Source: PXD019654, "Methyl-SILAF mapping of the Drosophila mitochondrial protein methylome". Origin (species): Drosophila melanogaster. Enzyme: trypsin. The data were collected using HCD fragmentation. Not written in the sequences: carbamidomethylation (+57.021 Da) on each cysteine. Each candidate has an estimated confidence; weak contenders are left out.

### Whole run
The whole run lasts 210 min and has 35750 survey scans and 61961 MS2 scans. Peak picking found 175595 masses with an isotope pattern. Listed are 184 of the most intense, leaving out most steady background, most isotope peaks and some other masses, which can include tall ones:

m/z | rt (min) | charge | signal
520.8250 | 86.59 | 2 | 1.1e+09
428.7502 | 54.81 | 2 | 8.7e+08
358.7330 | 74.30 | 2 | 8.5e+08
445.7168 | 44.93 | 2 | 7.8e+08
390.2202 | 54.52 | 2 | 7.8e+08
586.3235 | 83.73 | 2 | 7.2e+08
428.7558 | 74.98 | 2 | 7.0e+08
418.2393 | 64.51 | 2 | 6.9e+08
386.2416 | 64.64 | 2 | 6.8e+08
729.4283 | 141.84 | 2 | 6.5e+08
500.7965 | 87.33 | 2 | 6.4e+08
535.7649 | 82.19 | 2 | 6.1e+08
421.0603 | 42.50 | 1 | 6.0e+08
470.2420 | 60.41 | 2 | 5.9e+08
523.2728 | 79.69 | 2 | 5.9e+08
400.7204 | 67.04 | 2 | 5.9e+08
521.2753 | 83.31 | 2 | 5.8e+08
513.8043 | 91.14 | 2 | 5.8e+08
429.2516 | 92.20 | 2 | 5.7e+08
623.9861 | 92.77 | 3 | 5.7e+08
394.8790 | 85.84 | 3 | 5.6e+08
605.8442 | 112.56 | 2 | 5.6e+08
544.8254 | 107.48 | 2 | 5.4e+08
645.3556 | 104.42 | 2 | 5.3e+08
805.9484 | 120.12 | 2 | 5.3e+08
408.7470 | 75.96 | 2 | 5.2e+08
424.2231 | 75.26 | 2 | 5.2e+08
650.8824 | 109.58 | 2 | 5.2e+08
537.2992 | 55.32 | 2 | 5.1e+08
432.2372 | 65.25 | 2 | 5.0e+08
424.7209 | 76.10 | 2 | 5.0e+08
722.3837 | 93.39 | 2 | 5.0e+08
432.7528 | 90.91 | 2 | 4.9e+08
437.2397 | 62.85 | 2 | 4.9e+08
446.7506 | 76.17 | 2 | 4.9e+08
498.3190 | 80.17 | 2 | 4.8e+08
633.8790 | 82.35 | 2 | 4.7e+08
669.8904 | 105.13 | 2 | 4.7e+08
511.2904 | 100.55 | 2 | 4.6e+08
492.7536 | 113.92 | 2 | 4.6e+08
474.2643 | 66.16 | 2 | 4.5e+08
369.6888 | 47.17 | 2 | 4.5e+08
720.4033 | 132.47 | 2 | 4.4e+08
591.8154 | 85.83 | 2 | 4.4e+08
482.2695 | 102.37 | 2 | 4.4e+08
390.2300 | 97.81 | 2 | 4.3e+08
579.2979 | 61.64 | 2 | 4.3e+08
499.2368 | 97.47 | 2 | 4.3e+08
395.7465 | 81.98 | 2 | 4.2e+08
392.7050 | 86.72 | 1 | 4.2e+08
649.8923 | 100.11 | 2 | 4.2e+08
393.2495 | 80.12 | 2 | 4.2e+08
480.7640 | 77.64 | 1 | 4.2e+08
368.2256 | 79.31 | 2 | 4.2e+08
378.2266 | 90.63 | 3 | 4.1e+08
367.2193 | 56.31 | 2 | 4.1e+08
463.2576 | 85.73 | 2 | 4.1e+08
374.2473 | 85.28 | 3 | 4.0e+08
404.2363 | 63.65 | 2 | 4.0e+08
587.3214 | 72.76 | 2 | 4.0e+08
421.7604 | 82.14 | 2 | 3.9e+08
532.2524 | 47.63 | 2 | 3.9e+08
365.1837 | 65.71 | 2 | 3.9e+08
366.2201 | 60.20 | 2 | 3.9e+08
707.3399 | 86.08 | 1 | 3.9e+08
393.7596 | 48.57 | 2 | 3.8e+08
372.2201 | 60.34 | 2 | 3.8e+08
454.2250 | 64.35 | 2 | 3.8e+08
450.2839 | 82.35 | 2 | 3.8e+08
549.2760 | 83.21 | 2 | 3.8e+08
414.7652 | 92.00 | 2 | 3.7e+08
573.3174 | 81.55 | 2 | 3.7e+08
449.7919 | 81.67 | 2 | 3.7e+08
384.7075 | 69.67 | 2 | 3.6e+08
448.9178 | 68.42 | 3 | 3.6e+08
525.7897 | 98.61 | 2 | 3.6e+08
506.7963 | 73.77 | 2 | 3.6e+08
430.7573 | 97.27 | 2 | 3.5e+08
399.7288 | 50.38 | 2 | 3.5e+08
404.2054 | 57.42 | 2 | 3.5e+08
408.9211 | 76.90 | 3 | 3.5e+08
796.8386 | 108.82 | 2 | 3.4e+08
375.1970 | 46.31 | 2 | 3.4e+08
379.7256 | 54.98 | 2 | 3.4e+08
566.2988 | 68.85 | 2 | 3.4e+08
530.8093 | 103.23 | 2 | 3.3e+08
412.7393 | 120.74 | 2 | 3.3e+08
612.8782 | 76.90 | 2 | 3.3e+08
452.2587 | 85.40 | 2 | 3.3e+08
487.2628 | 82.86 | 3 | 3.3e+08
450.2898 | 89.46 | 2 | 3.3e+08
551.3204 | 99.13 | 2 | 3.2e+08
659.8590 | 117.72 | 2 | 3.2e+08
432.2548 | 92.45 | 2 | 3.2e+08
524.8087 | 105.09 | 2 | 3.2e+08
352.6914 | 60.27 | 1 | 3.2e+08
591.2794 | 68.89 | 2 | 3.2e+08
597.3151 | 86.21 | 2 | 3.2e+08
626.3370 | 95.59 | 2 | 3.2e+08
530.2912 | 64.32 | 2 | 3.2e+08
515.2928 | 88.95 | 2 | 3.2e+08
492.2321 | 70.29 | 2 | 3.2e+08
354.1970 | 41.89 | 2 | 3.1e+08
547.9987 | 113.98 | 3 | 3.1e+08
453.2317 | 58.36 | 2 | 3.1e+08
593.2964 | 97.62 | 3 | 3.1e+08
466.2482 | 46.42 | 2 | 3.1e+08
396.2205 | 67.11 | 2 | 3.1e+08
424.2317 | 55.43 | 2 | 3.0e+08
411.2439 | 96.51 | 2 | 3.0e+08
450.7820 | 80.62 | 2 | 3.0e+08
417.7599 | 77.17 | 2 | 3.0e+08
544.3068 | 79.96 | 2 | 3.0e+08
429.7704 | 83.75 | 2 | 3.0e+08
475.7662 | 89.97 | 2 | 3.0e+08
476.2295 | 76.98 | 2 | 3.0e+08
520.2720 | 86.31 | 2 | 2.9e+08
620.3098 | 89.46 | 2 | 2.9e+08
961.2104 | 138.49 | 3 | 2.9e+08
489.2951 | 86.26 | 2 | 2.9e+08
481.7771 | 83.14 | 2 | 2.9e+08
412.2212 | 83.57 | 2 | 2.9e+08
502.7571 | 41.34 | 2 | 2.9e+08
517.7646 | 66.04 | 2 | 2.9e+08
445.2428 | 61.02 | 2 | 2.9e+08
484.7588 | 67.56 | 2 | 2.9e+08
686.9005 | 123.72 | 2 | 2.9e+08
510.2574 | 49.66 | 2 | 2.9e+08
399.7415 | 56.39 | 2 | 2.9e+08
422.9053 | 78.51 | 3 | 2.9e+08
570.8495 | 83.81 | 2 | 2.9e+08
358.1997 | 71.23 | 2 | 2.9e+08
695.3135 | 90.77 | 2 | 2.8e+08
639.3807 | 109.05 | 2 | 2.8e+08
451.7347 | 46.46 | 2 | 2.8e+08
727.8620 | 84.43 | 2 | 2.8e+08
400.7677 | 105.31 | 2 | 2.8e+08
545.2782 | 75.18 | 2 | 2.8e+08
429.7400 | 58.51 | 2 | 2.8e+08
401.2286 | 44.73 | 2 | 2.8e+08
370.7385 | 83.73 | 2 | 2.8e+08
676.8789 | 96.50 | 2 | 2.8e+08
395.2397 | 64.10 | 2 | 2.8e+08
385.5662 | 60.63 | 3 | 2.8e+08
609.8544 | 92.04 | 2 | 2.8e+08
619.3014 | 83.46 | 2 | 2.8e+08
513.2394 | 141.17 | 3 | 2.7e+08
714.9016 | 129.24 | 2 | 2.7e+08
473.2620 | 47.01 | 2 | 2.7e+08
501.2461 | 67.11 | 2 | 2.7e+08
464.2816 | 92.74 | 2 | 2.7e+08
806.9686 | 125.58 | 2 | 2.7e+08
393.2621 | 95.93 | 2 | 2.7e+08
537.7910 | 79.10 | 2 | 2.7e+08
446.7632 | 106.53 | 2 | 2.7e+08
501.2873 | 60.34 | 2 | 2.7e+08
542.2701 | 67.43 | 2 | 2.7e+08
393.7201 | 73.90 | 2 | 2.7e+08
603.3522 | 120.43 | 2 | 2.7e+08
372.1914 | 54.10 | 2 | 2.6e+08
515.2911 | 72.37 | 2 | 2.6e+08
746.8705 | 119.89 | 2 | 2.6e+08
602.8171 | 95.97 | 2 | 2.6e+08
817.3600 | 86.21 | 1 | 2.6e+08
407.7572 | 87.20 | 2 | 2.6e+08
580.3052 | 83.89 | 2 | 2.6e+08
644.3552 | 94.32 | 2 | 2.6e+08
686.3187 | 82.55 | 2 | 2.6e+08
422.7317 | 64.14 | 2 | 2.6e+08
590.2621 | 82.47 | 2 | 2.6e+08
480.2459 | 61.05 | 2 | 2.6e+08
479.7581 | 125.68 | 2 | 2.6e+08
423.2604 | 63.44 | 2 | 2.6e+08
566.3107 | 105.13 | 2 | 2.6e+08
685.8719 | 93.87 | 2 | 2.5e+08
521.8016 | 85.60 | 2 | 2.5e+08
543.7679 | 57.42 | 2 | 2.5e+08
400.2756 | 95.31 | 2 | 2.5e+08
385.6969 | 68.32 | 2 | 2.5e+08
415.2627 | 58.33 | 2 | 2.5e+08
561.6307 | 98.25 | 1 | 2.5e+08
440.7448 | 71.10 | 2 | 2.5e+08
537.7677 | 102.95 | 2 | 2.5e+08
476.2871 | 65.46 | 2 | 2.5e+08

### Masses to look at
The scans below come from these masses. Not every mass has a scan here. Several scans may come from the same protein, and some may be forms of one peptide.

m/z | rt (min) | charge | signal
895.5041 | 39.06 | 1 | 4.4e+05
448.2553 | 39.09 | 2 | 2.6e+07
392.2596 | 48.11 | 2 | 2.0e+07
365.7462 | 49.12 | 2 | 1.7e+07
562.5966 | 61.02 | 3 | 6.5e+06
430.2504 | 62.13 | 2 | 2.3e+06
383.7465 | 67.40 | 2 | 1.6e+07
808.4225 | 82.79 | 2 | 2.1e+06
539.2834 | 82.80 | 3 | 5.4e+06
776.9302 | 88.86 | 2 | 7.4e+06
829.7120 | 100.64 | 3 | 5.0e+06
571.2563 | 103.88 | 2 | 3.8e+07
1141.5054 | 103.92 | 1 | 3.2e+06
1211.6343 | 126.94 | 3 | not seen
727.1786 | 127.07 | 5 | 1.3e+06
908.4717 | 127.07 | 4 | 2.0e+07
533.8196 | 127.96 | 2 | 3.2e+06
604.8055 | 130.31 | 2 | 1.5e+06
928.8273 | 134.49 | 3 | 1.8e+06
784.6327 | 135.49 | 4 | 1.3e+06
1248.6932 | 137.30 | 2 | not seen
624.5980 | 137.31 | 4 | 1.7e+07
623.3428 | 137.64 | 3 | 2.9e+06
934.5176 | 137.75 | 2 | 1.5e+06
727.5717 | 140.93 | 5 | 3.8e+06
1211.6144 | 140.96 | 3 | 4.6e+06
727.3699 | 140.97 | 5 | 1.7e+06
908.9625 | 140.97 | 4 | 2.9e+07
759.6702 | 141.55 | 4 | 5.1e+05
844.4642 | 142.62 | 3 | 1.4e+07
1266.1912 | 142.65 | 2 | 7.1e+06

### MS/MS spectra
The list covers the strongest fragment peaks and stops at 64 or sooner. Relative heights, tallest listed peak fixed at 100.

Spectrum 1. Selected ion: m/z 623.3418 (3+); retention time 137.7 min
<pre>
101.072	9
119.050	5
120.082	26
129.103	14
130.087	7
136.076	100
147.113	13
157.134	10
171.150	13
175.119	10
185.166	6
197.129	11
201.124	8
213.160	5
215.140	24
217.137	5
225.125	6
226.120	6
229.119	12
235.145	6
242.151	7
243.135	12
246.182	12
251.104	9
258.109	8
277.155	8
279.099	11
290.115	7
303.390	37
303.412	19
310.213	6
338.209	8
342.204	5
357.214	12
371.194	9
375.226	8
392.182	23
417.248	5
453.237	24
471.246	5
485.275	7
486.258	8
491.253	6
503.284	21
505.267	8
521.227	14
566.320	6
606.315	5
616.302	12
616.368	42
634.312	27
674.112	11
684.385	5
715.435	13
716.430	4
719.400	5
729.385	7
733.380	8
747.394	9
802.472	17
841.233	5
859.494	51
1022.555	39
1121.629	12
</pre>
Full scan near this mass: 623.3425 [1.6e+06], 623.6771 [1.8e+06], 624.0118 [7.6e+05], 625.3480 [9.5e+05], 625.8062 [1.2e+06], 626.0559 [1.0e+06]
Rank 1: ELIDYIVYGSVIQEVK (confidence 99%)
Protein: acetyl-CoA C-acyltransferase (Mtpbeta, Q9W1H8)
Peak identities: 136.076 = imm Y, 859.494 = y8, 616.368 = y5, 1022.555 = y9, 634.312 = b5, 215.140 = a2, 453.237 = b4-H2O, 392.182 = int. IDY, 503.284 = y4, 802.472 = y7, 129.103 = y1-H2O, 147.113 = y1, 715.435 = y6, 246.182 = y2, 229.119 = int. ID, 1121.629 = y10, 616.302 = b5-H2O, 243.135 = b2, 357.214 = y3-H2O, 279.099 = int. DY, 251.104 = int. DY-CO, 371.194 = int. IQE, 747.394 = b6, 101.072 = imm Q, 277.155 = int. YI, 375.226 = y3, 258.109 = int. QE, 201.124 = int. ID-CO, 486.258 = y4-NH3, 505.267 = int. LIDY, 338.209 = b3-H2O, 729.385 = b6-H2O, 130.087 = y1-NH3, 485.275 = y4-H2O, 242.151 = int. IQ, 491.253 = int. DYIV, 185.166 = int. IV-CO, 225.125 = b2-H2O, 471.246 = b4, 213.160 = int. IV, 342.204 = int. LID, 719.400 = a6, 606.315 = a5

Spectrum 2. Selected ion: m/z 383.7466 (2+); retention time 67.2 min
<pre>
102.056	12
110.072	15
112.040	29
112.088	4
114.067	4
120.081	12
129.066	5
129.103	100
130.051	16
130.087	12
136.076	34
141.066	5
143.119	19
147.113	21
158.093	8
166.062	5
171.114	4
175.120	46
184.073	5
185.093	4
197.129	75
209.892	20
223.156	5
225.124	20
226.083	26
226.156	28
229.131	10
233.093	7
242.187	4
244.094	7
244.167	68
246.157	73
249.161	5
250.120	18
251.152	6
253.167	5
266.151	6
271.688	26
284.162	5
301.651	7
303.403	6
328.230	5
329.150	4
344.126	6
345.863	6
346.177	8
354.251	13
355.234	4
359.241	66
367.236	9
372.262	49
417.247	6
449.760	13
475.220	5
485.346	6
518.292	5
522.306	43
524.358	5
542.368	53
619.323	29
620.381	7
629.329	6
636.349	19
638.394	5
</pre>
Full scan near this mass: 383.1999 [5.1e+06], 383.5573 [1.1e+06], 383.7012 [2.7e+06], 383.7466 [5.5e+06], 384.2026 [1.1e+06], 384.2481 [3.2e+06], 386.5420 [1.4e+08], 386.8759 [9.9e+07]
Rank 1: [-17.0265]-QLGLKPK (confidence 99%)
Protein: acetyl-CoA C-acyltransferase (Mtpbeta, Q9W1H8)
Peak identities: 129.103 = y1-H2O, 197.129 = a2, 244.167 = y2, 542.368 = y5, 372.262 = y3, 112.040 = b1, 226.156 = y2-H2O, 271.688 = y5++, 147.113 = y1, 225.124 = b2, 354.251 = y3-H2O, 130.087 = y1-NH3, 620.381 = b6, 485.346 = y4, 328.230 = y6++, 355.234 = y3-NH3

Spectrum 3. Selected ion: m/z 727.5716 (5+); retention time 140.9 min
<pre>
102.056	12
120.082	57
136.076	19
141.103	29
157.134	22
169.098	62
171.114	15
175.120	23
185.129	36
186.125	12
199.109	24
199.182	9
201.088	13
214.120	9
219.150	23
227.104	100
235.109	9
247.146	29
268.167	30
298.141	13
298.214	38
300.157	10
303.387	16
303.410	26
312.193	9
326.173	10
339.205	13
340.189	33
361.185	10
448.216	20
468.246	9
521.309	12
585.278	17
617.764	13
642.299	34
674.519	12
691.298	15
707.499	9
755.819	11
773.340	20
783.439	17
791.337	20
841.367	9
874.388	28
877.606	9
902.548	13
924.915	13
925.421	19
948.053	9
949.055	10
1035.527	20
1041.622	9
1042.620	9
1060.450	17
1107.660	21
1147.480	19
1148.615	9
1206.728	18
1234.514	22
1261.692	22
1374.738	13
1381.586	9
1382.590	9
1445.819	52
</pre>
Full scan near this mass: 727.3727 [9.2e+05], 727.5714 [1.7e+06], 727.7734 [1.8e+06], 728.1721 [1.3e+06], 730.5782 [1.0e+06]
Rank 1: LALLSTFRPDFLAPELPAVAEFSSGETMGHSADR as its M+1 isotope (confidence 99%)
Protein: acetyl-CoA C-acyltransferase (Mtpbeta, Q9W1H8)
Peak identities: 227.104 = int. PE, 169.098 = int. AP, 120.082 = imm F, 1445.819 = b13, 298.214 = b3, 185.129 = b2, 642.299 = y6, 340.189 = int. PEL, 268.167 = int. PAV, 141.103 = int. AP-CO, 874.388 = y8, 199.109 = int. PE-CO, 175.120 = y1, 1234.514 = y12, 157.134 = a2, 1261.692 = b11, 791.337 = y15++, 448.216 = y4, 773.340 = y7, 925.421 = y18++ isotope, 1147.480 = y11, 585.278 = y5, 1060.450 = y10, 691.298 = y13++, 171.114 = int. AV, 902.548 = b8, 201.088 = int. AE, 339.205 = int. PAVA, 924.915 = y18++, 617.764 = y12++, 298.141 = int. APE, 102.056 = imm E, 755.819 = y14++, 300.157 = int. VAE, 361.185 = y3, 1382.590 = y13 isotope, 468.246 = int. PAVAE, 235.109 = int. FS, 1381.586 = y13

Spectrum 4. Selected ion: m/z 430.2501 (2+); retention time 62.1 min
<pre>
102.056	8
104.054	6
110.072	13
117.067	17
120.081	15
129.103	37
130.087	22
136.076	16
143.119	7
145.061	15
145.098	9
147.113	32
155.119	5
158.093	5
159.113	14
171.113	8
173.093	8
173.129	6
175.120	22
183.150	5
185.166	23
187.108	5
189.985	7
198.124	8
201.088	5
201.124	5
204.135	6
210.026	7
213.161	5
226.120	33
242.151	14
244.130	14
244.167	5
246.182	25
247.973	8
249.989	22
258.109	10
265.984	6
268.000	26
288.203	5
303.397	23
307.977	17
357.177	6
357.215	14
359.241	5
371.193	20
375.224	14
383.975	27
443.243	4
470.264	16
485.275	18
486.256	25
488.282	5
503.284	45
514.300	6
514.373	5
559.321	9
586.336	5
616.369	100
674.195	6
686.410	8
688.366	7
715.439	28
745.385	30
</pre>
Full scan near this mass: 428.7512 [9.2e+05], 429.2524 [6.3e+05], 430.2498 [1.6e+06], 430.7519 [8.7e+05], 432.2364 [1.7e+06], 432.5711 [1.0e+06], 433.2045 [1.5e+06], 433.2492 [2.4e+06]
Relative to scan 1, the neutral mass is about 1008.52 Da lighter. The peaks in common include scan 1's y1, y2, y3, y4, y5 and y6.
Rank 1: GSVIQEVK (confidence 99%)
Protein: acetyl-CoA C-acyltransferase (Mtpbeta, Q9W1H8)
Peak identities: 616.369 = y5, 503.284 = y4, 129.103 = y1-H2O, 226.120 = b3-H2O, 147.113 = y1, 715.439 = y6, 486.256 = y4-NH3, 246.182 = y2, 185.166 = int. VI-CO, 130.087 = y1-NH3, 371.193 = int. IQE, 485.275 = b5, 117.067 = a2, 470.264 = int. VIQE, 145.061 = b2, 357.215 = b4, 242.151 = int. IQ, 159.113 = int. SV-CO, 375.224 = y3, 244.130 = b3, 258.109 = int. QE, 102.056 = imm E, 357.177 = int. QEV, 213.161 = int. VI, 187.108 = int. SV

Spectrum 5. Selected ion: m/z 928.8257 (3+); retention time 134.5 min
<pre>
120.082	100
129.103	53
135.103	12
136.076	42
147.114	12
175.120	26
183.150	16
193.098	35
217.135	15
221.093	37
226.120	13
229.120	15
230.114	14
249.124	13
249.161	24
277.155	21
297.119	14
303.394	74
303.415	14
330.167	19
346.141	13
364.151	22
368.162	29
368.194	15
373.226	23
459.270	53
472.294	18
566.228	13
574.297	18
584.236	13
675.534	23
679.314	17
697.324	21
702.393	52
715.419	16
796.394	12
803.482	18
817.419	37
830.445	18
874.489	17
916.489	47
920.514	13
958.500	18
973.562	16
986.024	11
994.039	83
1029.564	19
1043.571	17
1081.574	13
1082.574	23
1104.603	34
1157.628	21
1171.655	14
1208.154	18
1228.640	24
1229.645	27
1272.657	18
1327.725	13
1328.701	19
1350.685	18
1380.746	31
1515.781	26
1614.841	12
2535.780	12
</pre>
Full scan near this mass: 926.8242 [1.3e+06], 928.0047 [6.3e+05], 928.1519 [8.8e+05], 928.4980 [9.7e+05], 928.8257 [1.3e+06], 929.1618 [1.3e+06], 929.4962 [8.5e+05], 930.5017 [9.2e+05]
Rank 1: GYFTDLVPFKVSGVDQIVDKDNGIR as its M+2 isotope (confidence 99%)
Protein: acetyl-CoA C-acyltransferase (Mtpbeta, Q9W1H8)
Peak identities: 120.082 = imm F, 994.039 = y18++, 459.270 = y4, 702.393 = y6, 916.489 = y8, 136.076 = imm Y, 221.093 = b2, 817.419 = y7, 193.098 = a2, 368.162 = b3, 1515.781 = y14, 175.120 = y1, 373.226 = int. PFK, 364.151 = int. FTD, 1157.628 = y10, 697.324 = b6, 1029.564 = y9, 330.167 = int. TDL, 574.297 = y5, 1272.657 = y11, 472.294 = int. VPFK, 1208.154 = y22++, 1043.571 = y19++, 679.314 = b6-H2O, 229.120 = int. DL, 249.124 = int. FT, 566.228 = b5-H2O, 584.236 = b5, 346.141 = int. FTD-H2O, 1614.841 = y15, 796.394 = b7

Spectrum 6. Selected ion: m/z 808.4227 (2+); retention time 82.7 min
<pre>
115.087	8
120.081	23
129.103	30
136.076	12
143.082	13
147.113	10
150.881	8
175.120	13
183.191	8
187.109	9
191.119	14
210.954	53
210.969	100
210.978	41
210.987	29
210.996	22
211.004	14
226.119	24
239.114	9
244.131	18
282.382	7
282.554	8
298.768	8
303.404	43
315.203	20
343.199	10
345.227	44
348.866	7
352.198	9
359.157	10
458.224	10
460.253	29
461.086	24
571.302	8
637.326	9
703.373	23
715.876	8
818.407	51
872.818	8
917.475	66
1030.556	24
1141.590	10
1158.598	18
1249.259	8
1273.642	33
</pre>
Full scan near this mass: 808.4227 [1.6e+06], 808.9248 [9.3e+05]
Rank 1: VSGVDQIVDKDN[+0.9840]GIR (confidence 99%)
Protein: acetyl-CoA C-acyltransferase (Mtpbeta, Q9W1H8)
Peak identities: 917.475 = y8, 818.407 = y7, 345.227 = y3, 1273.642 = y11, 460.253 = y4, 1030.556 = y9, 226.119 = b3-H2O, 703.373 = y6, 315.203 = a4, 244.131 = b3, 175.120 = y1, 343.199 = b4, 359.157 = int. DKD, 1141.590 = y10-NH3, 458.224 = b5, 187.109 = b2, 637.326 = y11++, 571.302 = y10-NH3++

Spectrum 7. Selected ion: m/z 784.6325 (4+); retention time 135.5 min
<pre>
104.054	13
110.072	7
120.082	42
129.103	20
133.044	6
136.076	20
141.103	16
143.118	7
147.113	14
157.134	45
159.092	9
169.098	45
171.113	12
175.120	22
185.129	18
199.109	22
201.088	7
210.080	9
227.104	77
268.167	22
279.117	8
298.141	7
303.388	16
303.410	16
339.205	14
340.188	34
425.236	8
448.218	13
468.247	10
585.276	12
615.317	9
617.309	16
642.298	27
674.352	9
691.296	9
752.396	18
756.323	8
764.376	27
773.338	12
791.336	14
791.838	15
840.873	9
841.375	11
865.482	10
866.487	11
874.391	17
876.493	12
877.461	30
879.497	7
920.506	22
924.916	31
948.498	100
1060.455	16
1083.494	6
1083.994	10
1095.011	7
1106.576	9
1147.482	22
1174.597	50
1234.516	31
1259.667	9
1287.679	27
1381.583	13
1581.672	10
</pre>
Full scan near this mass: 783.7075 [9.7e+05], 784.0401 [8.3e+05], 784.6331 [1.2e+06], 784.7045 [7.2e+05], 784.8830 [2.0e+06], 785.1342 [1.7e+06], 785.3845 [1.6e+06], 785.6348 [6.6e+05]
Rank 1: TFRPDFLAPELPAVAEFSSGETMGHSADR (confidence 99%)
Protein: acetyl-CoA C-acyltransferase (Mtpbeta, Q9W1H8)
Peak identities: 948.498 = b8, 227.104 = int. PE, 1174.597 = b10, 169.098 = int. AP, 157.134 = int. LA-CO, 120.082 = imm F, 340.188 = int. PEL, 924.916 = y18++, 1234.516 = y12, 877.461 = b7, 764.376 = b6, 1287.679 = b11, 642.298 = y6, 268.167 = int. PAV, 175.120 = y1, 199.109 = int. PE-CO, 1147.482 = y11, 920.506 = a8, 185.129 = int. LA, 874.391 = y8, 1060.455 = y10, 617.309 = b5, 141.103 = int. AP-CO, 791.838 = y15++ isotope, 339.205 = int. PAVA, 791.336 = y15++, 448.218 = y4, 1381.583 = y13, 104.054 = imm M, 773.338 = y7, 171.113 = int. AV, 585.276 = y5, 841.375 = y16++ isotope, 468.247 = int. PAVAE, 1581.672 = y15, 691.296 = y13++, 615.317 = int. PAVAEF, 840.873 = y16++, 201.088 = int. AE, 110.072 = imm H, 143.118 = int. AV-CO, 298.141 = int. APE

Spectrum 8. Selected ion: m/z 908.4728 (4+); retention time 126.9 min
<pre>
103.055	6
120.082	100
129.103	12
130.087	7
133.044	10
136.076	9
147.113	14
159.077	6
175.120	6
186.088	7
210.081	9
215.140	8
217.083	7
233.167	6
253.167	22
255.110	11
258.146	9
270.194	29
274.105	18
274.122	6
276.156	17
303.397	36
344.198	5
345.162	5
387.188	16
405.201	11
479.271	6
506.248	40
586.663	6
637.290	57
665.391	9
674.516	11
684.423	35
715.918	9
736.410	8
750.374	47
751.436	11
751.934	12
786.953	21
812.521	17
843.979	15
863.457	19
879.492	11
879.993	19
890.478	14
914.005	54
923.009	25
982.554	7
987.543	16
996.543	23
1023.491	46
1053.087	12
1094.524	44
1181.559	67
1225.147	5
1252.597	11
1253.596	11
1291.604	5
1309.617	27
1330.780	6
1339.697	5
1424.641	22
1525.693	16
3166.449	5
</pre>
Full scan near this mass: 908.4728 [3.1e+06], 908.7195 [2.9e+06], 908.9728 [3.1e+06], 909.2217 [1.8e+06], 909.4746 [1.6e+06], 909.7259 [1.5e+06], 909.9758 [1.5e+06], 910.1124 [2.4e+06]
Rank 1: LRPAFVKPYGTVTAANASFLTDGASACIIMTEEK as its M+1 isotope (confidence 99%)
Protein: acetyl-CoA C-acyltransferase (Mtpbeta, Q9W1H8)
Peak identities: 120.082 = imm F, 1181.559 = y10, 637.290 = y5, 914.005 = b18-H2O++, 750.374 = y6, 1023.491 = y8, 1094.524 = y9, 506.248 = y4, 684.423 = b6, 270.194 = b2, 1309.617 = y12, 923.009 = b18++, 996.543 = b19++, 1424.641 = y13, 253.167 = b2-NH3, 786.953 = b15++, 879.993 = b17++ isotope, 863.457 = y7, 274.105 = int. TDG, 276.156 = y2, 812.521 = b7, 1525.693 = y14, 987.543 = b19-H2O++, 387.188 = y3-H2O, 843.979 = b16++, 147.113 = y1, 129.103 = y1-H2O, 1053.087 = b20++, 751.934 = b14++ isotope, 405.201 = y3, 1253.596 = y11 isotope, 1252.597 = y11, 879.492 = b17++, 751.436 = b14++, 133.044 = imm C(cam), 136.076 = imm Y, 258.146 = y2-H2O, 665.391 = b12++, 715.918 = b13++, 215.140 = int. LT, 130.087 = y1-NH3, 217.083 = int. TD, 186.088 = int. AN, 175.120 = b3-H2O++, 159.077 = int. GT, 274.122 = int. CI, 586.663 = b17+++, 345.162 = int. ACI, 1291.604 = y12-H2O, 1225.147 = b24++

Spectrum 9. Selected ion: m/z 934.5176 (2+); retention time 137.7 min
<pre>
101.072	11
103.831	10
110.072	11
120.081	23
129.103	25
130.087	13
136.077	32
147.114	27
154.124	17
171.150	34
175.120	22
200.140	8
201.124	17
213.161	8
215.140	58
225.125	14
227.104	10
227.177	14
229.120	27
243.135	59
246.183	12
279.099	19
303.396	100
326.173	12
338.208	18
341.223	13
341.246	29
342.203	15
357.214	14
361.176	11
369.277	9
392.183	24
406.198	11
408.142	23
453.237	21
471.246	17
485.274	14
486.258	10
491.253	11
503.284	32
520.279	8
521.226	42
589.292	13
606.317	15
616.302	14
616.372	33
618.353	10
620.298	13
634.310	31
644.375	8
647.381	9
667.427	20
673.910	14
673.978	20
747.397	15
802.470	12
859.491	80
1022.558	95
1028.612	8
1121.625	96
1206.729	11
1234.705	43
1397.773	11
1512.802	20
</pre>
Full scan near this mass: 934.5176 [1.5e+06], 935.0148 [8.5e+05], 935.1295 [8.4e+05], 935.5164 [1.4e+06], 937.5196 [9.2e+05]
The same neutral mass as scan 1, at another charge and at about the same time. Recurring here: scan 1's y1, y2, y4, y5, y7, y8, y9 and y10.
Rank 1: ELIDYIVYGSVIQEVK (confidence 90%)
Protein: acetyl-CoA C-acyltransferase (Mtpbeta, Q9W1H8)
Peak identities: 1121.625 = y10, 1022.558 = y9, 859.491 = y8, 243.135 = b2, 215.140 = a2, 1234.705 = y11, 616.372 = y5, 503.284 = y4, 136.077 = imm Y, 634.310 = b5, 229.120 = int. ID, 147.114 = y1, 129.103 = y1-H2O, 392.183 = int. IDY, 453.237 = b4-H2O, 1512.802 = y13, 279.099 = int. DY, 338.208 = b3-H2O, 471.246 = b4, 201.124 = int. ID-CO, 606.317 = a5, 342.203 = int. LID, 747.397 = b6, 225.125 = b2-H2O, 616.302 = b5-H2O, 227.177 = int. LI, 485.274 = y4-H2O, 357.214 = y3-H2O, 130.087 = y1-NH3, 341.223 = int. VIQ, 802.470 = y7, 246.183 = y2, 101.072 = imm Q, 1397.773 = y12, 491.253 = int. DYIV, 486.258 = y4-NH3, 213.161 = int. IV

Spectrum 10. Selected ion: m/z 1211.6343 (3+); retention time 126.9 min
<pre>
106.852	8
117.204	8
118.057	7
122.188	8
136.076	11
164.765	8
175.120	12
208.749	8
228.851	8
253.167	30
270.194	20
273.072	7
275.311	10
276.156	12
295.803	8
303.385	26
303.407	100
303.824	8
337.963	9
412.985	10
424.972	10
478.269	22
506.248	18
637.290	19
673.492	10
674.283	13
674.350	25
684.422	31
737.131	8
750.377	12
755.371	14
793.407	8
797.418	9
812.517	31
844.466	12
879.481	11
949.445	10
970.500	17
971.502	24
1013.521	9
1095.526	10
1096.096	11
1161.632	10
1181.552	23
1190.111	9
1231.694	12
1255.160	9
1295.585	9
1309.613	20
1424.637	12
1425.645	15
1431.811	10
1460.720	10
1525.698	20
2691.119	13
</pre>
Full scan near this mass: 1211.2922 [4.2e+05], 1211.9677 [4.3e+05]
Rank 1: LRPAFVKPYGTVTAANASFLTDGASACIIMTEEK as its M+3 isotope (confidence 45%); LRPAFVKPYGTVTAAN[+0.9840]ASFLTDGASACIIMTEEK as its M+2 isotope (confidence 40%)
Protein: acetyl-CoA C-acyltransferase (Mtpbeta, Q9W1H8)
Peak identities for the leading candidate: 812.517 = b7, 684.422 = b6, 253.167 = b2-NH3, 1181.552 = y10, 270.194 = b2, 1525.698 = y14, 1309.613 = y12, 637.290 = y5, 506.248 = y4, 1425.645 = y13 isotope, 1424.637 = y13, 276.156 = y2, 175.120 = b3-H2O++, 750.377 = y6, 879.481 = b17++, 136.076 = imm Y

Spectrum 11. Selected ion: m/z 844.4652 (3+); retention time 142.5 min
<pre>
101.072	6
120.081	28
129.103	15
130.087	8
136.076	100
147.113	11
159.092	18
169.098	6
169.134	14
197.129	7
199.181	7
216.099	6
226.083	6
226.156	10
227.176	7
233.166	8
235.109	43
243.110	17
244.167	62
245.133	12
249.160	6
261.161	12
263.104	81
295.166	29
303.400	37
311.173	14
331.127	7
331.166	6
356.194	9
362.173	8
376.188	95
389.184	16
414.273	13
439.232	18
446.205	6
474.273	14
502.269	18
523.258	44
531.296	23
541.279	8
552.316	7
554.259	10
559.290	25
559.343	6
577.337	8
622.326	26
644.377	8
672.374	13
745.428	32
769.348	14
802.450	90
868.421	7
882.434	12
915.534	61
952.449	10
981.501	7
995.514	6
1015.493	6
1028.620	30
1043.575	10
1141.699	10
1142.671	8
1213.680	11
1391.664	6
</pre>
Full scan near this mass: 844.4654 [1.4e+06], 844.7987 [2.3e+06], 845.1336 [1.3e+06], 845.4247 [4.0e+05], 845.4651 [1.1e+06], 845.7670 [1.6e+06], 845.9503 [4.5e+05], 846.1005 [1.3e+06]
Rank 1: DFLFVSQDPVNQLLLGPAYGIPK (confidence 90%)
Protein: acetyl-CoA C-acyltransferase (Mtpbeta, Q9W1H8)
Peak identities: 136.076 = imm Y, 376.188 = b3, 802.450 = y8, 263.104 = b2, 244.167 = y2, 915.534 = y9, 523.258 = b4, 235.109 = a2, 745.428 = y7, 1028.620 = y10, 120.081 = imm F, 622.326 = b5, 502.269 = int. PAYGI, 439.232 = int. PVNQ, 243.110 = int. NQ, 389.184 = int. GPAY, 129.103 = y1-H2O, 311.173 = int. PVN, 169.134 = int. PV-CO, 414.273 = y4, 261.161 = int. FL, 147.113 = y1, 226.156 = y2-H2O, 952.449 = b8, 1141.699 = y11, 356.194 = int. NQL, 577.337 = y5, 233.166 = int. FL-CO, 130.087 = y1-NH3, 331.127 = int. SQD, 197.129 = int. PV, 552.316 = int. PVNQL, 227.176 = int. LL, 199.181 = int. LL-CO, 101.072 = imm Q, 169.098 = int. PA, 216.099 = int. SQ

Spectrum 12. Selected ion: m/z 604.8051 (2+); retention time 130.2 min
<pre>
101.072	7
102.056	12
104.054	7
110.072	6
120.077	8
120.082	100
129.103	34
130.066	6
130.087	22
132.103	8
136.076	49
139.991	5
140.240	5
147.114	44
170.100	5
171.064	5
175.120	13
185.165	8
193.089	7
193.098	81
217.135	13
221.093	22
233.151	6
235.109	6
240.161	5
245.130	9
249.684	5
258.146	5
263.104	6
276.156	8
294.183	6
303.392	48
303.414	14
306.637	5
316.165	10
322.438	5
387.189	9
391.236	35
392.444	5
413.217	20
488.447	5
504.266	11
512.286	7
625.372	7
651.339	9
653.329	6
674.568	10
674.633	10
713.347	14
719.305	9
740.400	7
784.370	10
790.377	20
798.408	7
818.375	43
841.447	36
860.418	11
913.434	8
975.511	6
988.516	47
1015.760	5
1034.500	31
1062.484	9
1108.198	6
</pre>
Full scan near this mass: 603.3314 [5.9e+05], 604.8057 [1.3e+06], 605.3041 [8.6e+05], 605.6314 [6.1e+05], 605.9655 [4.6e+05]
Rank 1: GYFTDLVPFK and a sodium ion in place of a proton (+21.982 Da), position not fixed by the fragments (confidence 90%)
Protein: acetyl-CoA C-acyltransferase (Mtpbeta, Q9W1H8)
Peak identities: 120.082 = imm F, 193.098 = a2, 136.076 = imm Y, 988.516 = y8, 147.114 = y1, 818.375 = b7, 841.447 = y7, 391.236 = y3, 129.103 = y1-H2O, 130.087 = y1-NH3, 221.093 = b2, 790.377 = a7, 217.135 = int. PF-CO, 245.130 = int. PF, 719.305 = b6, 740.400 = y6, 294.183 = y2

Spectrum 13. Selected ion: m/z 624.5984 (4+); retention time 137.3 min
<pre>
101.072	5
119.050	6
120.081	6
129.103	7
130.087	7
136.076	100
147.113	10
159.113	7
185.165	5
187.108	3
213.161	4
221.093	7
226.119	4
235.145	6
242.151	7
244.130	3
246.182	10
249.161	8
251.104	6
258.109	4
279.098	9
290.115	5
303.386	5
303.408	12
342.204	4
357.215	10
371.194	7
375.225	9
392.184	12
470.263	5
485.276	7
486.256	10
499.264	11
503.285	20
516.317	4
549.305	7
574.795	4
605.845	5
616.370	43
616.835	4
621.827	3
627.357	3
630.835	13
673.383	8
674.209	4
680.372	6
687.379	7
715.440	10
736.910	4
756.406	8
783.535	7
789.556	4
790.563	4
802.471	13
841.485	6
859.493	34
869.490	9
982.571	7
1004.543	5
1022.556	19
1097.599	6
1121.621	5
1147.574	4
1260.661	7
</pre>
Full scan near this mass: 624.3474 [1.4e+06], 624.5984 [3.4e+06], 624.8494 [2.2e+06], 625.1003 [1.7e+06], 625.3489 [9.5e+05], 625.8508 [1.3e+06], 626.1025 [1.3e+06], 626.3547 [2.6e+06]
Rank 1: NRLDKELIDYIVYGSVIQEVK as its M+1 isotope (confidence 99%)
Protein: acetyl-CoA C-acyltransferase (Mtpbeta, Q9W1H8)
Peak identities: 136.076 = imm Y, 616.370 = y5, 859.493 = y8, 503.285 = y4, 1022.556 = y9, 630.835 = b10++, 802.471 = y7, 392.184 = int. IDY, 499.264 = b4, 715.440 = y6, 357.215 = y3-H2O, 246.182 = y2, 147.113 = y1, 486.256 = y4-NH3, 279.098 = int. DY, 869.490 = b7, 375.225 = y3, 756.406 = b6, 485.276 = y4-H2O, 159.113 = int. SV-CO, 129.103 = y1-H2O, 687.379 = b11++, 982.571 = b8, 371.194 = int. IQE, 130.087 = y1-NH3, 221.093 = int. YG, 242.151 = int. IQ, 1260.661 = b10, 549.305 = b9++, 841.485 = y8-H2O, 1097.599 = b9, 251.104 = int. DY-CO, 101.072 = imm Q, 185.165 = int. IV-CO, 470.263 = int. VIQE, 1004.543 = y9-H2O, 1121.621 = y10, 258.109 = int. QE, 736.910 = b12++, 213.161 = int. IV, 342.204 = int. LID, 244.130 = int. DK, 627.357 = b5, 187.108 = int. SV, 621.827 = b10-H2O++

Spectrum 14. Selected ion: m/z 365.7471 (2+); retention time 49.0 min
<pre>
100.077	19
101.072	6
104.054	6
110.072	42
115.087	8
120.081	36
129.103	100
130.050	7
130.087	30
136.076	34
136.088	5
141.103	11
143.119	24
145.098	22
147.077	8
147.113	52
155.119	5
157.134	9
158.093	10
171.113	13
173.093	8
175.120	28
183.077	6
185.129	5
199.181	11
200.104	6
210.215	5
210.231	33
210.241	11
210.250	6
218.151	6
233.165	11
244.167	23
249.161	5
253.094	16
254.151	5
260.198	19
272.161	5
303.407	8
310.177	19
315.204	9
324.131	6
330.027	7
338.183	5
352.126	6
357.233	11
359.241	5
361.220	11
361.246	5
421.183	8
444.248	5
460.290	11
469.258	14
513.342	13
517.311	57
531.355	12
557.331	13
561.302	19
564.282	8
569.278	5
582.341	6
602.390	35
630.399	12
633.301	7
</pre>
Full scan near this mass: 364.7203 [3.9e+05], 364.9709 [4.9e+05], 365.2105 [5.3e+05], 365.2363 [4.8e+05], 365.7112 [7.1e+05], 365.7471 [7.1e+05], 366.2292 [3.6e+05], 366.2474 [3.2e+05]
Rank 1: KAGLTLK (confidence 98%)
Protein: acetyl-CoA C-acyltransferase (Mtpbeta, Q9W1H8)
Peak identities: 129.103 = y1-H2O, 147.113 = y1, 602.390 = y6, 130.087 = y1-NH3, 260.198 = y2, 513.342 = y5-H2O, 531.355 = y5, 357.233 = precursor-NH3++, 361.246 = y3

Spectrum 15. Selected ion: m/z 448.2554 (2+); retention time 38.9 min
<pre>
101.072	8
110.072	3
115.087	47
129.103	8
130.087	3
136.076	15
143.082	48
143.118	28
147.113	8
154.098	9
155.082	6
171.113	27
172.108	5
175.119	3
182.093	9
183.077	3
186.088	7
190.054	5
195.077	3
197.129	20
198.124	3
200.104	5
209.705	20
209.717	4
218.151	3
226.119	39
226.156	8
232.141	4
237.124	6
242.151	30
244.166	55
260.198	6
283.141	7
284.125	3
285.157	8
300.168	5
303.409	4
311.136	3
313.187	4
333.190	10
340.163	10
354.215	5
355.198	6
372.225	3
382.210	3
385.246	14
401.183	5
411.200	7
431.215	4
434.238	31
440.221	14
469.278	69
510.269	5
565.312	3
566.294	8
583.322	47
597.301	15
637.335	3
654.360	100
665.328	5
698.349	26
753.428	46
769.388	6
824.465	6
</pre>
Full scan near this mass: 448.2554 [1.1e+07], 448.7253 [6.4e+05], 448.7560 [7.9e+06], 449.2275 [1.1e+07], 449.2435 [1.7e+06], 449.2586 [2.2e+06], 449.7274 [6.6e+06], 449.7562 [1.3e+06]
Rank 1: AAVANPQPK (confidence 99%)
Protein: acetyl-CoA C-acyltransferase (Mtpbeta, Q9W1H8)
Peak identities: 654.360 = y6, 469.278 = y4, 244.166 = y2, 143.082 = b2, 583.322 = y5, 115.087 = a2, 753.428 = y7, 226.119 = int. PQ, 242.151 = b3, 143.118 = int. AV-CO, 171.113 = int. AV, 340.163 = int. NPQ, 285.157 = int. VAN, 226.156 = y2-H2O, 129.103 = y1-H2O, 147.113 = y1, 101.072 = imm Q, 566.294 = y5-NH3, 186.088 = int. AN, 283.141 = int. ANP, 411.200 = int. ANPQ, 824.465 = y8, 355.198 = y3-NH3, 354.215 = y3-H2O, 313.187 = b4, 382.210 = int. VANP, 130.087 = y1-NH3, 198.124 = int. PQ-CO, 637.335 = y6-NH3, 372.225 = y3

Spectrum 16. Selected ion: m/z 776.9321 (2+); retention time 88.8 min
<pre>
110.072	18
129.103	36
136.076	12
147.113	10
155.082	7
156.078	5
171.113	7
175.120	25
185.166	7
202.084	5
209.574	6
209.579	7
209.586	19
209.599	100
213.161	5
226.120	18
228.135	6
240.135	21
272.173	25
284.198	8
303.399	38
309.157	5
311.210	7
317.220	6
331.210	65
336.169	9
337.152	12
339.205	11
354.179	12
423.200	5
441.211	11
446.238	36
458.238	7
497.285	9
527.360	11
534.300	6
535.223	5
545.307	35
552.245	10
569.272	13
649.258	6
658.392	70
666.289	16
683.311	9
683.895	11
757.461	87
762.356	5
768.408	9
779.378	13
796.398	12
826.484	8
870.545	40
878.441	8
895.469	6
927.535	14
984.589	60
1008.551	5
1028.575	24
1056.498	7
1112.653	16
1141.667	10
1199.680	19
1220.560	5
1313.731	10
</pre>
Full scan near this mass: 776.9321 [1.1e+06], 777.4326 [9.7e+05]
Rank 1: [-17.0265]-QKNSQNIVLVDGVR (confidence 99%)
Protein: acetyl-CoA C-acyltransferase (Mtpbeta, Q9W1H8)
Peak identities: 757.461 = y7, 658.392 = y6, 331.210 = y3, 984.589 = y9, 870.545 = y8, 446.238 = y4, 545.307 = y5, 175.120 = y1, 240.135 = b2, 1199.680 = y11, 1112.653 = y10, 666.289 = b6-NH3, 779.378 = b7-NH3, 569.272 = b5, 337.152 = b3-NH3, 354.179 = b3, 796.398 = b7, 441.211 = b4, 1313.731 = y12, 552.245 = b5-NH3, 336.169 = b3-H2O, 768.408 = a7, 683.311 = b6, 878.441 = b8-NH3, 458.238 = int. KNSQ, 185.166 = int. IV-CO, 895.469 = b8, 228.135 = int. NI, 423.200 = b4-H2O, 1008.551 = b9, 202.084 = int. NS, 213.161 = int. IV

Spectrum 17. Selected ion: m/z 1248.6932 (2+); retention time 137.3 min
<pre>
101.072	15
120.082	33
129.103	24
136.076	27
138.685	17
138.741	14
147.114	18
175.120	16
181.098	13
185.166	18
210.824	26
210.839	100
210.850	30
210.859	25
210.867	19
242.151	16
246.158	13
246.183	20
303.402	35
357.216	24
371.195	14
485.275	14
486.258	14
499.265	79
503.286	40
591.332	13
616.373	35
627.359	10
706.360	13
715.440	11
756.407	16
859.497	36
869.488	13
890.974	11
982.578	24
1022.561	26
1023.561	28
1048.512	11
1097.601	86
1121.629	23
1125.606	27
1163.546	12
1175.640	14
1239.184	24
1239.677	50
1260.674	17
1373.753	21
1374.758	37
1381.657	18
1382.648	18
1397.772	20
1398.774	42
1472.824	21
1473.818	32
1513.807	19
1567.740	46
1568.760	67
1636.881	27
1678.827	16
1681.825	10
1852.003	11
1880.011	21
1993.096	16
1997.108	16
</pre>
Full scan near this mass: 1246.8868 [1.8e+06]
Rank 1: NRLDKELIDYIVYGSVIQEVK as its M+2 isotope (confidence 99%)
Protein: acetyl-CoA C-acyltransferase (Mtpbeta, Q9W1H8)
Peak identities: 1097.601 = b9, 499.265 = b4, 1239.677 = precursor-NH3++ isotope, 1398.774 = y12 isotope, 503.286 = y4, 1374.758 = b11 isotope, 859.497 = y8, 616.373 = y5, 1473.818 = b12 isotope, 1023.561 = y9 isotope, 136.076 = imm Y, 1022.561 = y9, 129.103 = y1-H2O, 982.578 = b8, 1239.184 = precursor-NH3++, 357.216 = y3-H2O, 1121.629 = y10, 1373.753 = b11, 1472.824 = b12, 246.183 = y2, 1397.772 = y12, 147.114 = y1, 1260.674 = b10, 756.407 = b6, 101.072 = imm Q, 371.195 = int. IQE, 485.275 = y4-H2O, 486.258 = y4-NH3, 869.488 = b7, 715.440 = y6, 627.359 = b5

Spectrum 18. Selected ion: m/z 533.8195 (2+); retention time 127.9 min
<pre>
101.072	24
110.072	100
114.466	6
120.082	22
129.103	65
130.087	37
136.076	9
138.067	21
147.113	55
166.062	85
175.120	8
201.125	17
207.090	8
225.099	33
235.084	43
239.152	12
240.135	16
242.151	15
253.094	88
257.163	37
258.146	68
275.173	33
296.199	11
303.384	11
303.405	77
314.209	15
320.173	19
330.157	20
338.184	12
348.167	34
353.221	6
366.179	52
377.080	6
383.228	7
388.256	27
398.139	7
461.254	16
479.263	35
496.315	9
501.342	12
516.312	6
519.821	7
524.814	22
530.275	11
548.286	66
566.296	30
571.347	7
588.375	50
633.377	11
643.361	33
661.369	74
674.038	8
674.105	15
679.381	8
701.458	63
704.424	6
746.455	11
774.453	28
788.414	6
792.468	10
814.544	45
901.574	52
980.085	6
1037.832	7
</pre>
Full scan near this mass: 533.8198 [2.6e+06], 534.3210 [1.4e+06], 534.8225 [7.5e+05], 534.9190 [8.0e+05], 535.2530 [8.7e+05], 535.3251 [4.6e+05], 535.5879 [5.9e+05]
Rank 1: [+27.9949]-HSLLSLLQK (confidence 90%)
Protein: acetyl-CoA C-acyltransferase (Mtpbeta, Q9W1H8)
Peak identities: 110.072 = imm H, 253.094 = b2, 166.062 = b1, 661.369 = b6-H2O, 258.146 = y2-NH3, 548.286 = b5-H2O, 129.103 = y1-H2O, 701.458 = y6, 147.113 = y1, 366.179 = b3, 901.574 = y8, 588.375 = y5, 814.544 = y7, 235.084 = b2-H2O, 257.163 = y2-H2O, 130.087 = y1-NH3, 479.263 = b4, 348.167 = b3-H2O, 275.173 = y2, 225.099 = a2, 566.296 = b5, 774.453 = b7-H2O, 388.256 = y3, 101.072 = imm Q, 524.814 = precursor-H2O++, 138.067 = a1, 201.125 = int. SL, 240.135 = b4++, 461.254 = b4-H2O, 314.209 = int. SLL, 242.151 = int. LQ, 501.342 = y4, 338.184 = a3, 296.199 = int. SLL-H2O, 792.468 = b7, 679.381 = b6, 571.347 = y5-NH3

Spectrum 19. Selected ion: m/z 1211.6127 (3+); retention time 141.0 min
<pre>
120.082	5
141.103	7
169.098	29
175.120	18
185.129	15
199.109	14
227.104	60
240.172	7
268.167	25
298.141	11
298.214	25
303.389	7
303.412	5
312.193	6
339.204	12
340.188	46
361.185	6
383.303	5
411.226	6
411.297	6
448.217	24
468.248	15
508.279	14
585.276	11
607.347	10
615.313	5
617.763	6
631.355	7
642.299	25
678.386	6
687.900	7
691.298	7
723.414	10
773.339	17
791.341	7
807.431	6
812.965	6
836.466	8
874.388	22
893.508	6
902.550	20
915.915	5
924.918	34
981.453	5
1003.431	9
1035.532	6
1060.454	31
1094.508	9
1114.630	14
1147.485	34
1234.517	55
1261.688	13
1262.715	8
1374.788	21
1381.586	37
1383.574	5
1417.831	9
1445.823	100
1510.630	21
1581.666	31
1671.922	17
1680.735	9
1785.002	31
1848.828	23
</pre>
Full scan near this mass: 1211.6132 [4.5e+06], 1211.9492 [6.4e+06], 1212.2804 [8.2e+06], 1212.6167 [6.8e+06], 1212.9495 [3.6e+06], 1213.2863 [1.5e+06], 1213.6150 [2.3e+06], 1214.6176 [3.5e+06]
Against scan 7, this peptide measures about 497.32 Da heavier. Recurring here: that scan's y10, y11, y12, y13, y13++, y15, y15++ and y18++. Moved by the same mass: scan 7's b5 to 1114.630 (b10 here), b7 to 1374.788 (b12 here), b8 to 1445.823 (b13 here), b10 to 1671.922 (b15 here), b11 to 1785.002 (b16 here).
Rank 1: LALLSTFRPDFLAPELPAVAEFSSGETMGHSADR (confidence 99%)
Protein: acetyl-CoA C-acyltransferase (Mtpbeta, Q9W1H8)
Peak identities: 1445.823 = b13, 227.104 = int. PE, 1234.517 = y12, 340.188 = int. PEL, 1381.586 = y13, 924.918 = y18++, 1147.485 = y11, 1060.454 = y10, 1785.002 = b16, 1581.666 = y15, 169.098 = int. AP, 268.167 = int. PAV, 298.214 = b3, 642.299 = y6, 448.217 = y4, 1848.828 = y18, 874.388 = y8, 1510.630 = y14, 1374.788 = b12, 902.550 = b8, 175.120 = y1, 1671.922 = b15, 773.339 = y7, 468.248 = int. PAVAE, 185.129 = b2, 1114.630 = b10, 508.279 = int. PELPA, 199.109 = int. PE-CO, 339.204 = int. PAVA, 585.276 = y5, 298.141 = int. APE, 723.414 = b13++, 607.347 = int. PELPAV, 1417.831 = a13, 1094.508 = y21++, 1003.431 = y9, 1680.735 = y16, 836.466 = b15++, 687.900 = b12++, 631.355 = b11++, 691.298 = y13++, 141.103 = int. AP-CO, 791.341 = y15++, 411.297 = b4, 361.185 = y3, 411.226 = int. LAPE, 617.763 = y12++, 615.313 = int. PAVAEF, 383.303 = a4, 981.453 = y19++, 915.915 = y18-H2O++, 120.082 = imm F

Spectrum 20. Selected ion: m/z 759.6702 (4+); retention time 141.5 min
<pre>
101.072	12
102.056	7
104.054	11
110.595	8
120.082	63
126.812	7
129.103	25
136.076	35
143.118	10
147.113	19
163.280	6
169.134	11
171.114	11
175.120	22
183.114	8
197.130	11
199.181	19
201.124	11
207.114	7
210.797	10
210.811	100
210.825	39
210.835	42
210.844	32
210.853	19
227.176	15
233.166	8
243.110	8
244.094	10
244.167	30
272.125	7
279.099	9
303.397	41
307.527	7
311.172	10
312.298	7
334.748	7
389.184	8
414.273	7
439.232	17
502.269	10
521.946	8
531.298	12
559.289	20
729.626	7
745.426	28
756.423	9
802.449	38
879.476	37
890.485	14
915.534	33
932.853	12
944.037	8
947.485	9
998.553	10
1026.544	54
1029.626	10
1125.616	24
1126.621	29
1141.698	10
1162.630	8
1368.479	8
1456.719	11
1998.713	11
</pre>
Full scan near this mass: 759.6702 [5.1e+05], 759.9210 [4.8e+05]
Rank 1: AYLRDFLFVSQDPVNQLLLGPAYGIPK as its M+1 isotope (confidence 90%)
Protein: acetyl-CoA C-acyltransferase (Mtpbeta, Q9W1H8)
Peak identities: 120.082 = imm F, 1026.544 = b8, 802.449 = y8, 879.476 = b7, 136.076 = imm Y, 915.534 = y9, 244.167 = y2, 1126.621 = y21-NH3++, 745.426 = y7, 129.103 = y1-H2O, 1125.616 = b9, 147.113 = y1, 439.232 = int. PVNQ, 101.072 = imm Q, 502.269 = int. PAYGI, 1141.698 = y11, 998.553 = a8, 311.172 = int. PVN, 947.485 = b16++, 389.184 = int. GPAY, 207.114 = a2, 414.273 = y4

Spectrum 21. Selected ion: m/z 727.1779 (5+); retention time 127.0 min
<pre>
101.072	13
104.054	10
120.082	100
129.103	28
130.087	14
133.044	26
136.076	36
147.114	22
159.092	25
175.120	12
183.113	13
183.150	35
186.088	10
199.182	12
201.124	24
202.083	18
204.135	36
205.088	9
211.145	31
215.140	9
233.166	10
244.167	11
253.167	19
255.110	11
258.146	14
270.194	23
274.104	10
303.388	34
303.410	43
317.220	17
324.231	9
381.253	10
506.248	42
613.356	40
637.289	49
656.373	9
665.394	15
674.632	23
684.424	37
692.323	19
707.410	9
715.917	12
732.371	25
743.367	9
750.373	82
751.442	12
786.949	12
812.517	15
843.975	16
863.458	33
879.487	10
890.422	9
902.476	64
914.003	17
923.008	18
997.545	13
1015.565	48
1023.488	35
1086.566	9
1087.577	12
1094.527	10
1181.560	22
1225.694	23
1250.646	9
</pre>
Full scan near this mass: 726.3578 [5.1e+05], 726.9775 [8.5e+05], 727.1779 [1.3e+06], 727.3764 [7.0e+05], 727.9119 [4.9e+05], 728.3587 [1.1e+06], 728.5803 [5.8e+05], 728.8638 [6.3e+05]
Rank 1: LRPAFVKPYGTVTAANASFLTDGASACIIMTEEK as its M+2 isotope (confidence 99%)
Protein: acetyl-CoA C-acyltransferase (Mtpbeta, Q9W1H8)
Peak identities: 120.082 = imm F, 750.373 = y6, 637.289 = y5, 506.248 = y4, 684.424 = b6, 136.076 = imm Y, 1023.488 = y8, 863.458 = y7, 129.103 = y1-H2O, 133.044 = imm C(cam), 201.124 = int. TV, 270.194 = b2, 147.114 = y1, 1181.560 = y10, 253.167 = b2-NH3, 923.008 = b18++, 914.003 = b18-H2O++, 843.975 = b16++, 665.394 = b12++, 812.517 = b7, 258.146 = y2-H2O, 130.087 = y1-NH3, 183.113 = int. TV-H2O, 715.917 = b13++, 786.949 = b15++, 175.120 = b3-H2O++, 274.104 = int. TDG, 186.088 = int. AN, 1094.527 = y9, 104.054 = imm M, 879.487 = b17++, 215.140 = int. LT

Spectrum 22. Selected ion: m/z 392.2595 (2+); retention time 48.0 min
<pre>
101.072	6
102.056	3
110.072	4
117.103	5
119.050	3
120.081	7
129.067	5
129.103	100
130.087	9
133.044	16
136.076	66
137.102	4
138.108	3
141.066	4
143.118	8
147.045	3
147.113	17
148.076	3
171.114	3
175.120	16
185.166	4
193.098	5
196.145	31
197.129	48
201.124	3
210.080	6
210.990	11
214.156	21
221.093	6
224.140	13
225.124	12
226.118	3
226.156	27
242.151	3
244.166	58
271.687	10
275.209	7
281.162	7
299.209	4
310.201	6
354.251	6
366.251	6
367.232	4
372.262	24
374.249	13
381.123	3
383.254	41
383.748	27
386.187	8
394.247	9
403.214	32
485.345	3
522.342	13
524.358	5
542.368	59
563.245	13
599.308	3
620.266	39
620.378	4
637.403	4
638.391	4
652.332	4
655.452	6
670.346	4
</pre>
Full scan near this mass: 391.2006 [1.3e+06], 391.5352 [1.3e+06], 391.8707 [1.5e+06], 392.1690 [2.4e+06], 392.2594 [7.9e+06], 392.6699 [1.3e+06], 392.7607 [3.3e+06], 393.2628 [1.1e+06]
Compared with scan 2, this peptide measures about 17.03 Da heavier. Shared peaks include scan 2's y1, y2, y3, y4, y5 and y5++. Shifted by that mass: that scan's b2 to 242.151, b6 to 637.403.
Rank 1: QLGLKPK (confidence 99%)
Protein: acetyl-CoA C-acyltransferase (Mtpbeta, Q9W1H8)
Peak identities: 129.103 = y1-H2O, 542.368 = y5, 244.166 = y2, 383.254 = precursor-H2O++, 383.748 = precursor-NH3++, 226.156 = y2-H2O, 372.262 = y3, 214.156 = a2, 147.113 = y1, 224.140 = b2-H2O, 522.342 = b5-H2O, 225.124 = b2-NH3, 271.687 = y5++, 130.087 = y1-NH3, 394.247 = b4-H2O, 281.162 = b3-H2O, 354.251 = y3-H2O, 310.201 = b6-H2O++, 101.072 = a1, 655.452 = y6, 620.378 = b6-NH3, 637.403 = b6, 299.209 = int. GLK, 485.345 = y4, 242.151 = b2

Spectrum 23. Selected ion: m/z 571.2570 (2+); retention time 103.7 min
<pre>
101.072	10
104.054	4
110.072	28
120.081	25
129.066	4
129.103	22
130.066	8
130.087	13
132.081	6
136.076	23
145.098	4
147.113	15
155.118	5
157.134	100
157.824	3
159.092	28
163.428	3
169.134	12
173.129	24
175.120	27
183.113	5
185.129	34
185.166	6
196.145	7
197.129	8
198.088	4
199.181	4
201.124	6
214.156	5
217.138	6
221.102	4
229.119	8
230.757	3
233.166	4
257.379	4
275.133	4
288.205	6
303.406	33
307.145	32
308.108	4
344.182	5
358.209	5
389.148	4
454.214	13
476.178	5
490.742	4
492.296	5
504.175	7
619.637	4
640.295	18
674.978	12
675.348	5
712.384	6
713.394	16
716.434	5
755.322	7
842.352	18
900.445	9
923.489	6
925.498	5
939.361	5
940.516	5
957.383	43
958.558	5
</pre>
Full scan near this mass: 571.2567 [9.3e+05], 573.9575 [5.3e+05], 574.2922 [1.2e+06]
Rank 1: ALDSDWFCK (confidence 99%)
Protein: acetyl-CoA C-acyltransferase (Mtpbeta, Q9W1H8)
Peak identities: 157.134 = a2, 957.383 = y7, 185.129 = b2, 307.145 = y2, 159.092 = imm W, 120.081 = imm F, 129.103 = y1-H2O, 640.295 = y4, 842.352 = y6, 147.113 = y1, 454.214 = y3, 130.087 = y1-NH3, 229.119 = int. LD, 755.322 = y5, 504.175 = int. DSDW, 201.124 = int. LD-CO, 389.148 = int. SDW, 308.108 = int. FC

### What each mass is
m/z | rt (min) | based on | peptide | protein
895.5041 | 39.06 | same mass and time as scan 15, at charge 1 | AAVANPQPK | Mtpbeta
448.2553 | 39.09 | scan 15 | AAVANPQPK | Mtpbeta
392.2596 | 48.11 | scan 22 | QLGLKPK | Mtpbeta
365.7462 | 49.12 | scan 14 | KAGLTLK | Mtpbeta
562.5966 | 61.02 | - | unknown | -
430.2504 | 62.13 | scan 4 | GSVIQEVK | Mtpbeta
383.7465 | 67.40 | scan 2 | [-17.0265]-QLGLKPK | Mtpbeta
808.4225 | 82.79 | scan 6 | VSGVDQIVDKDN[+0.9840]GIR | Mtpbeta
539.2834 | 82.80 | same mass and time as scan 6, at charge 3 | VSGVDQIVDKDN[+0.9840]GIR | Mtpbeta
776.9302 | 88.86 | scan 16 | [-17.0265]-QKNSQNIVLVDGVR | Mtpbeta
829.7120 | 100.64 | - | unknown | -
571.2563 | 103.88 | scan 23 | ALDSDWFCK | Mtpbeta
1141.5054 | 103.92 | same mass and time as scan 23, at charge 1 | ALDSDWFCK | Mtpbeta
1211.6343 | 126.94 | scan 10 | LRPAFVKPYGTVTAANASFLTDGASACIIMTEEK as its M+3 isotope (uncertain) | Mtpbeta
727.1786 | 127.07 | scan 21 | LRPAFVKPYGTVTAANASFLTDGASACIIMTEEK as its M+2 isotope | Mtpbeta
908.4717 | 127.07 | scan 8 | LRPAFVKPYGTVTAANASFLTDGASACIIMTEEK as its M+1 isotope | Mtpbeta
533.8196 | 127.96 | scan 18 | [+27.9949]-HSLLSLLQK | Mtpbeta
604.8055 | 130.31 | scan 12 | GYFTDLVPFK, carrying a sodium ion in place of a proton (+21.982 Da) at an undetermined site | Mtpbeta
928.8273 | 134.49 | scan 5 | GYFTDLVPFKVSGVDQIVDKDNGIR as its M+2 isotope | Mtpbeta
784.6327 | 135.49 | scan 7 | TFRPDFLAPELPAVAEFSSGETMGHSADR | Mtpbeta
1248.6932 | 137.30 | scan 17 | NRLDKELIDYIVYGSVIQEVK as its M+2 isotope | Mtpbeta
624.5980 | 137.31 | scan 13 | NRLDKELIDYIVYGSVIQEVK as its M+1 isotope | Mtpbeta
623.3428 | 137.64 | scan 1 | ELIDYIVYGSVIQEVK | Mtpbeta
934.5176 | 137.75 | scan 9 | ELIDYIVYGSVIQEVK | Mtpbeta
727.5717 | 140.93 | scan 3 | LALLSTFRPDFLAPELPAVAEFSSGETMGHSADR as its M+1 isotope | Mtpbeta
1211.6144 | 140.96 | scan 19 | LALLSTFRPDFLAPELPAVAEFSSGETMGHSADR | Mtpbeta
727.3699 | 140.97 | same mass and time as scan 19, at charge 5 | LALLSTFRPDFLAPELPAVAEFSSGETMGHSADR | Mtpbeta
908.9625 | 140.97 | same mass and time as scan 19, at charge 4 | LALLSTFRPDFLAPELPAVAEFSSGETMGHSADR | Mtpbeta
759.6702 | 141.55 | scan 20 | AYLRDFLFVSQDPVNQLLLGPAYGIPK as its M+1 isotope | Mtpbeta
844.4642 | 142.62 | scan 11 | DFLFVSQDPVNQLLLGPAYGIPK | Mtpbeta
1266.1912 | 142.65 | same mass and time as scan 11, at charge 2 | DFLFVSQDPVNQLLLGPAYGIPK | Mtpbeta

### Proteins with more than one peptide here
- Scans 1, 2, 3, 4, 5, 6, 7, 8, 9, 10, 11, 12, 13, 14, 15, 16, 17, 18, 19, 20, 21, 22 and 23: 17 peptides of acetyl-CoA C-acyltransferase (Mtpbeta, Q9W1H8). These scans cover residues 29-51, 72-101, 186-219, 249-273, 283-316, 319-352, 356-362 and 383-391 of its 469 residues.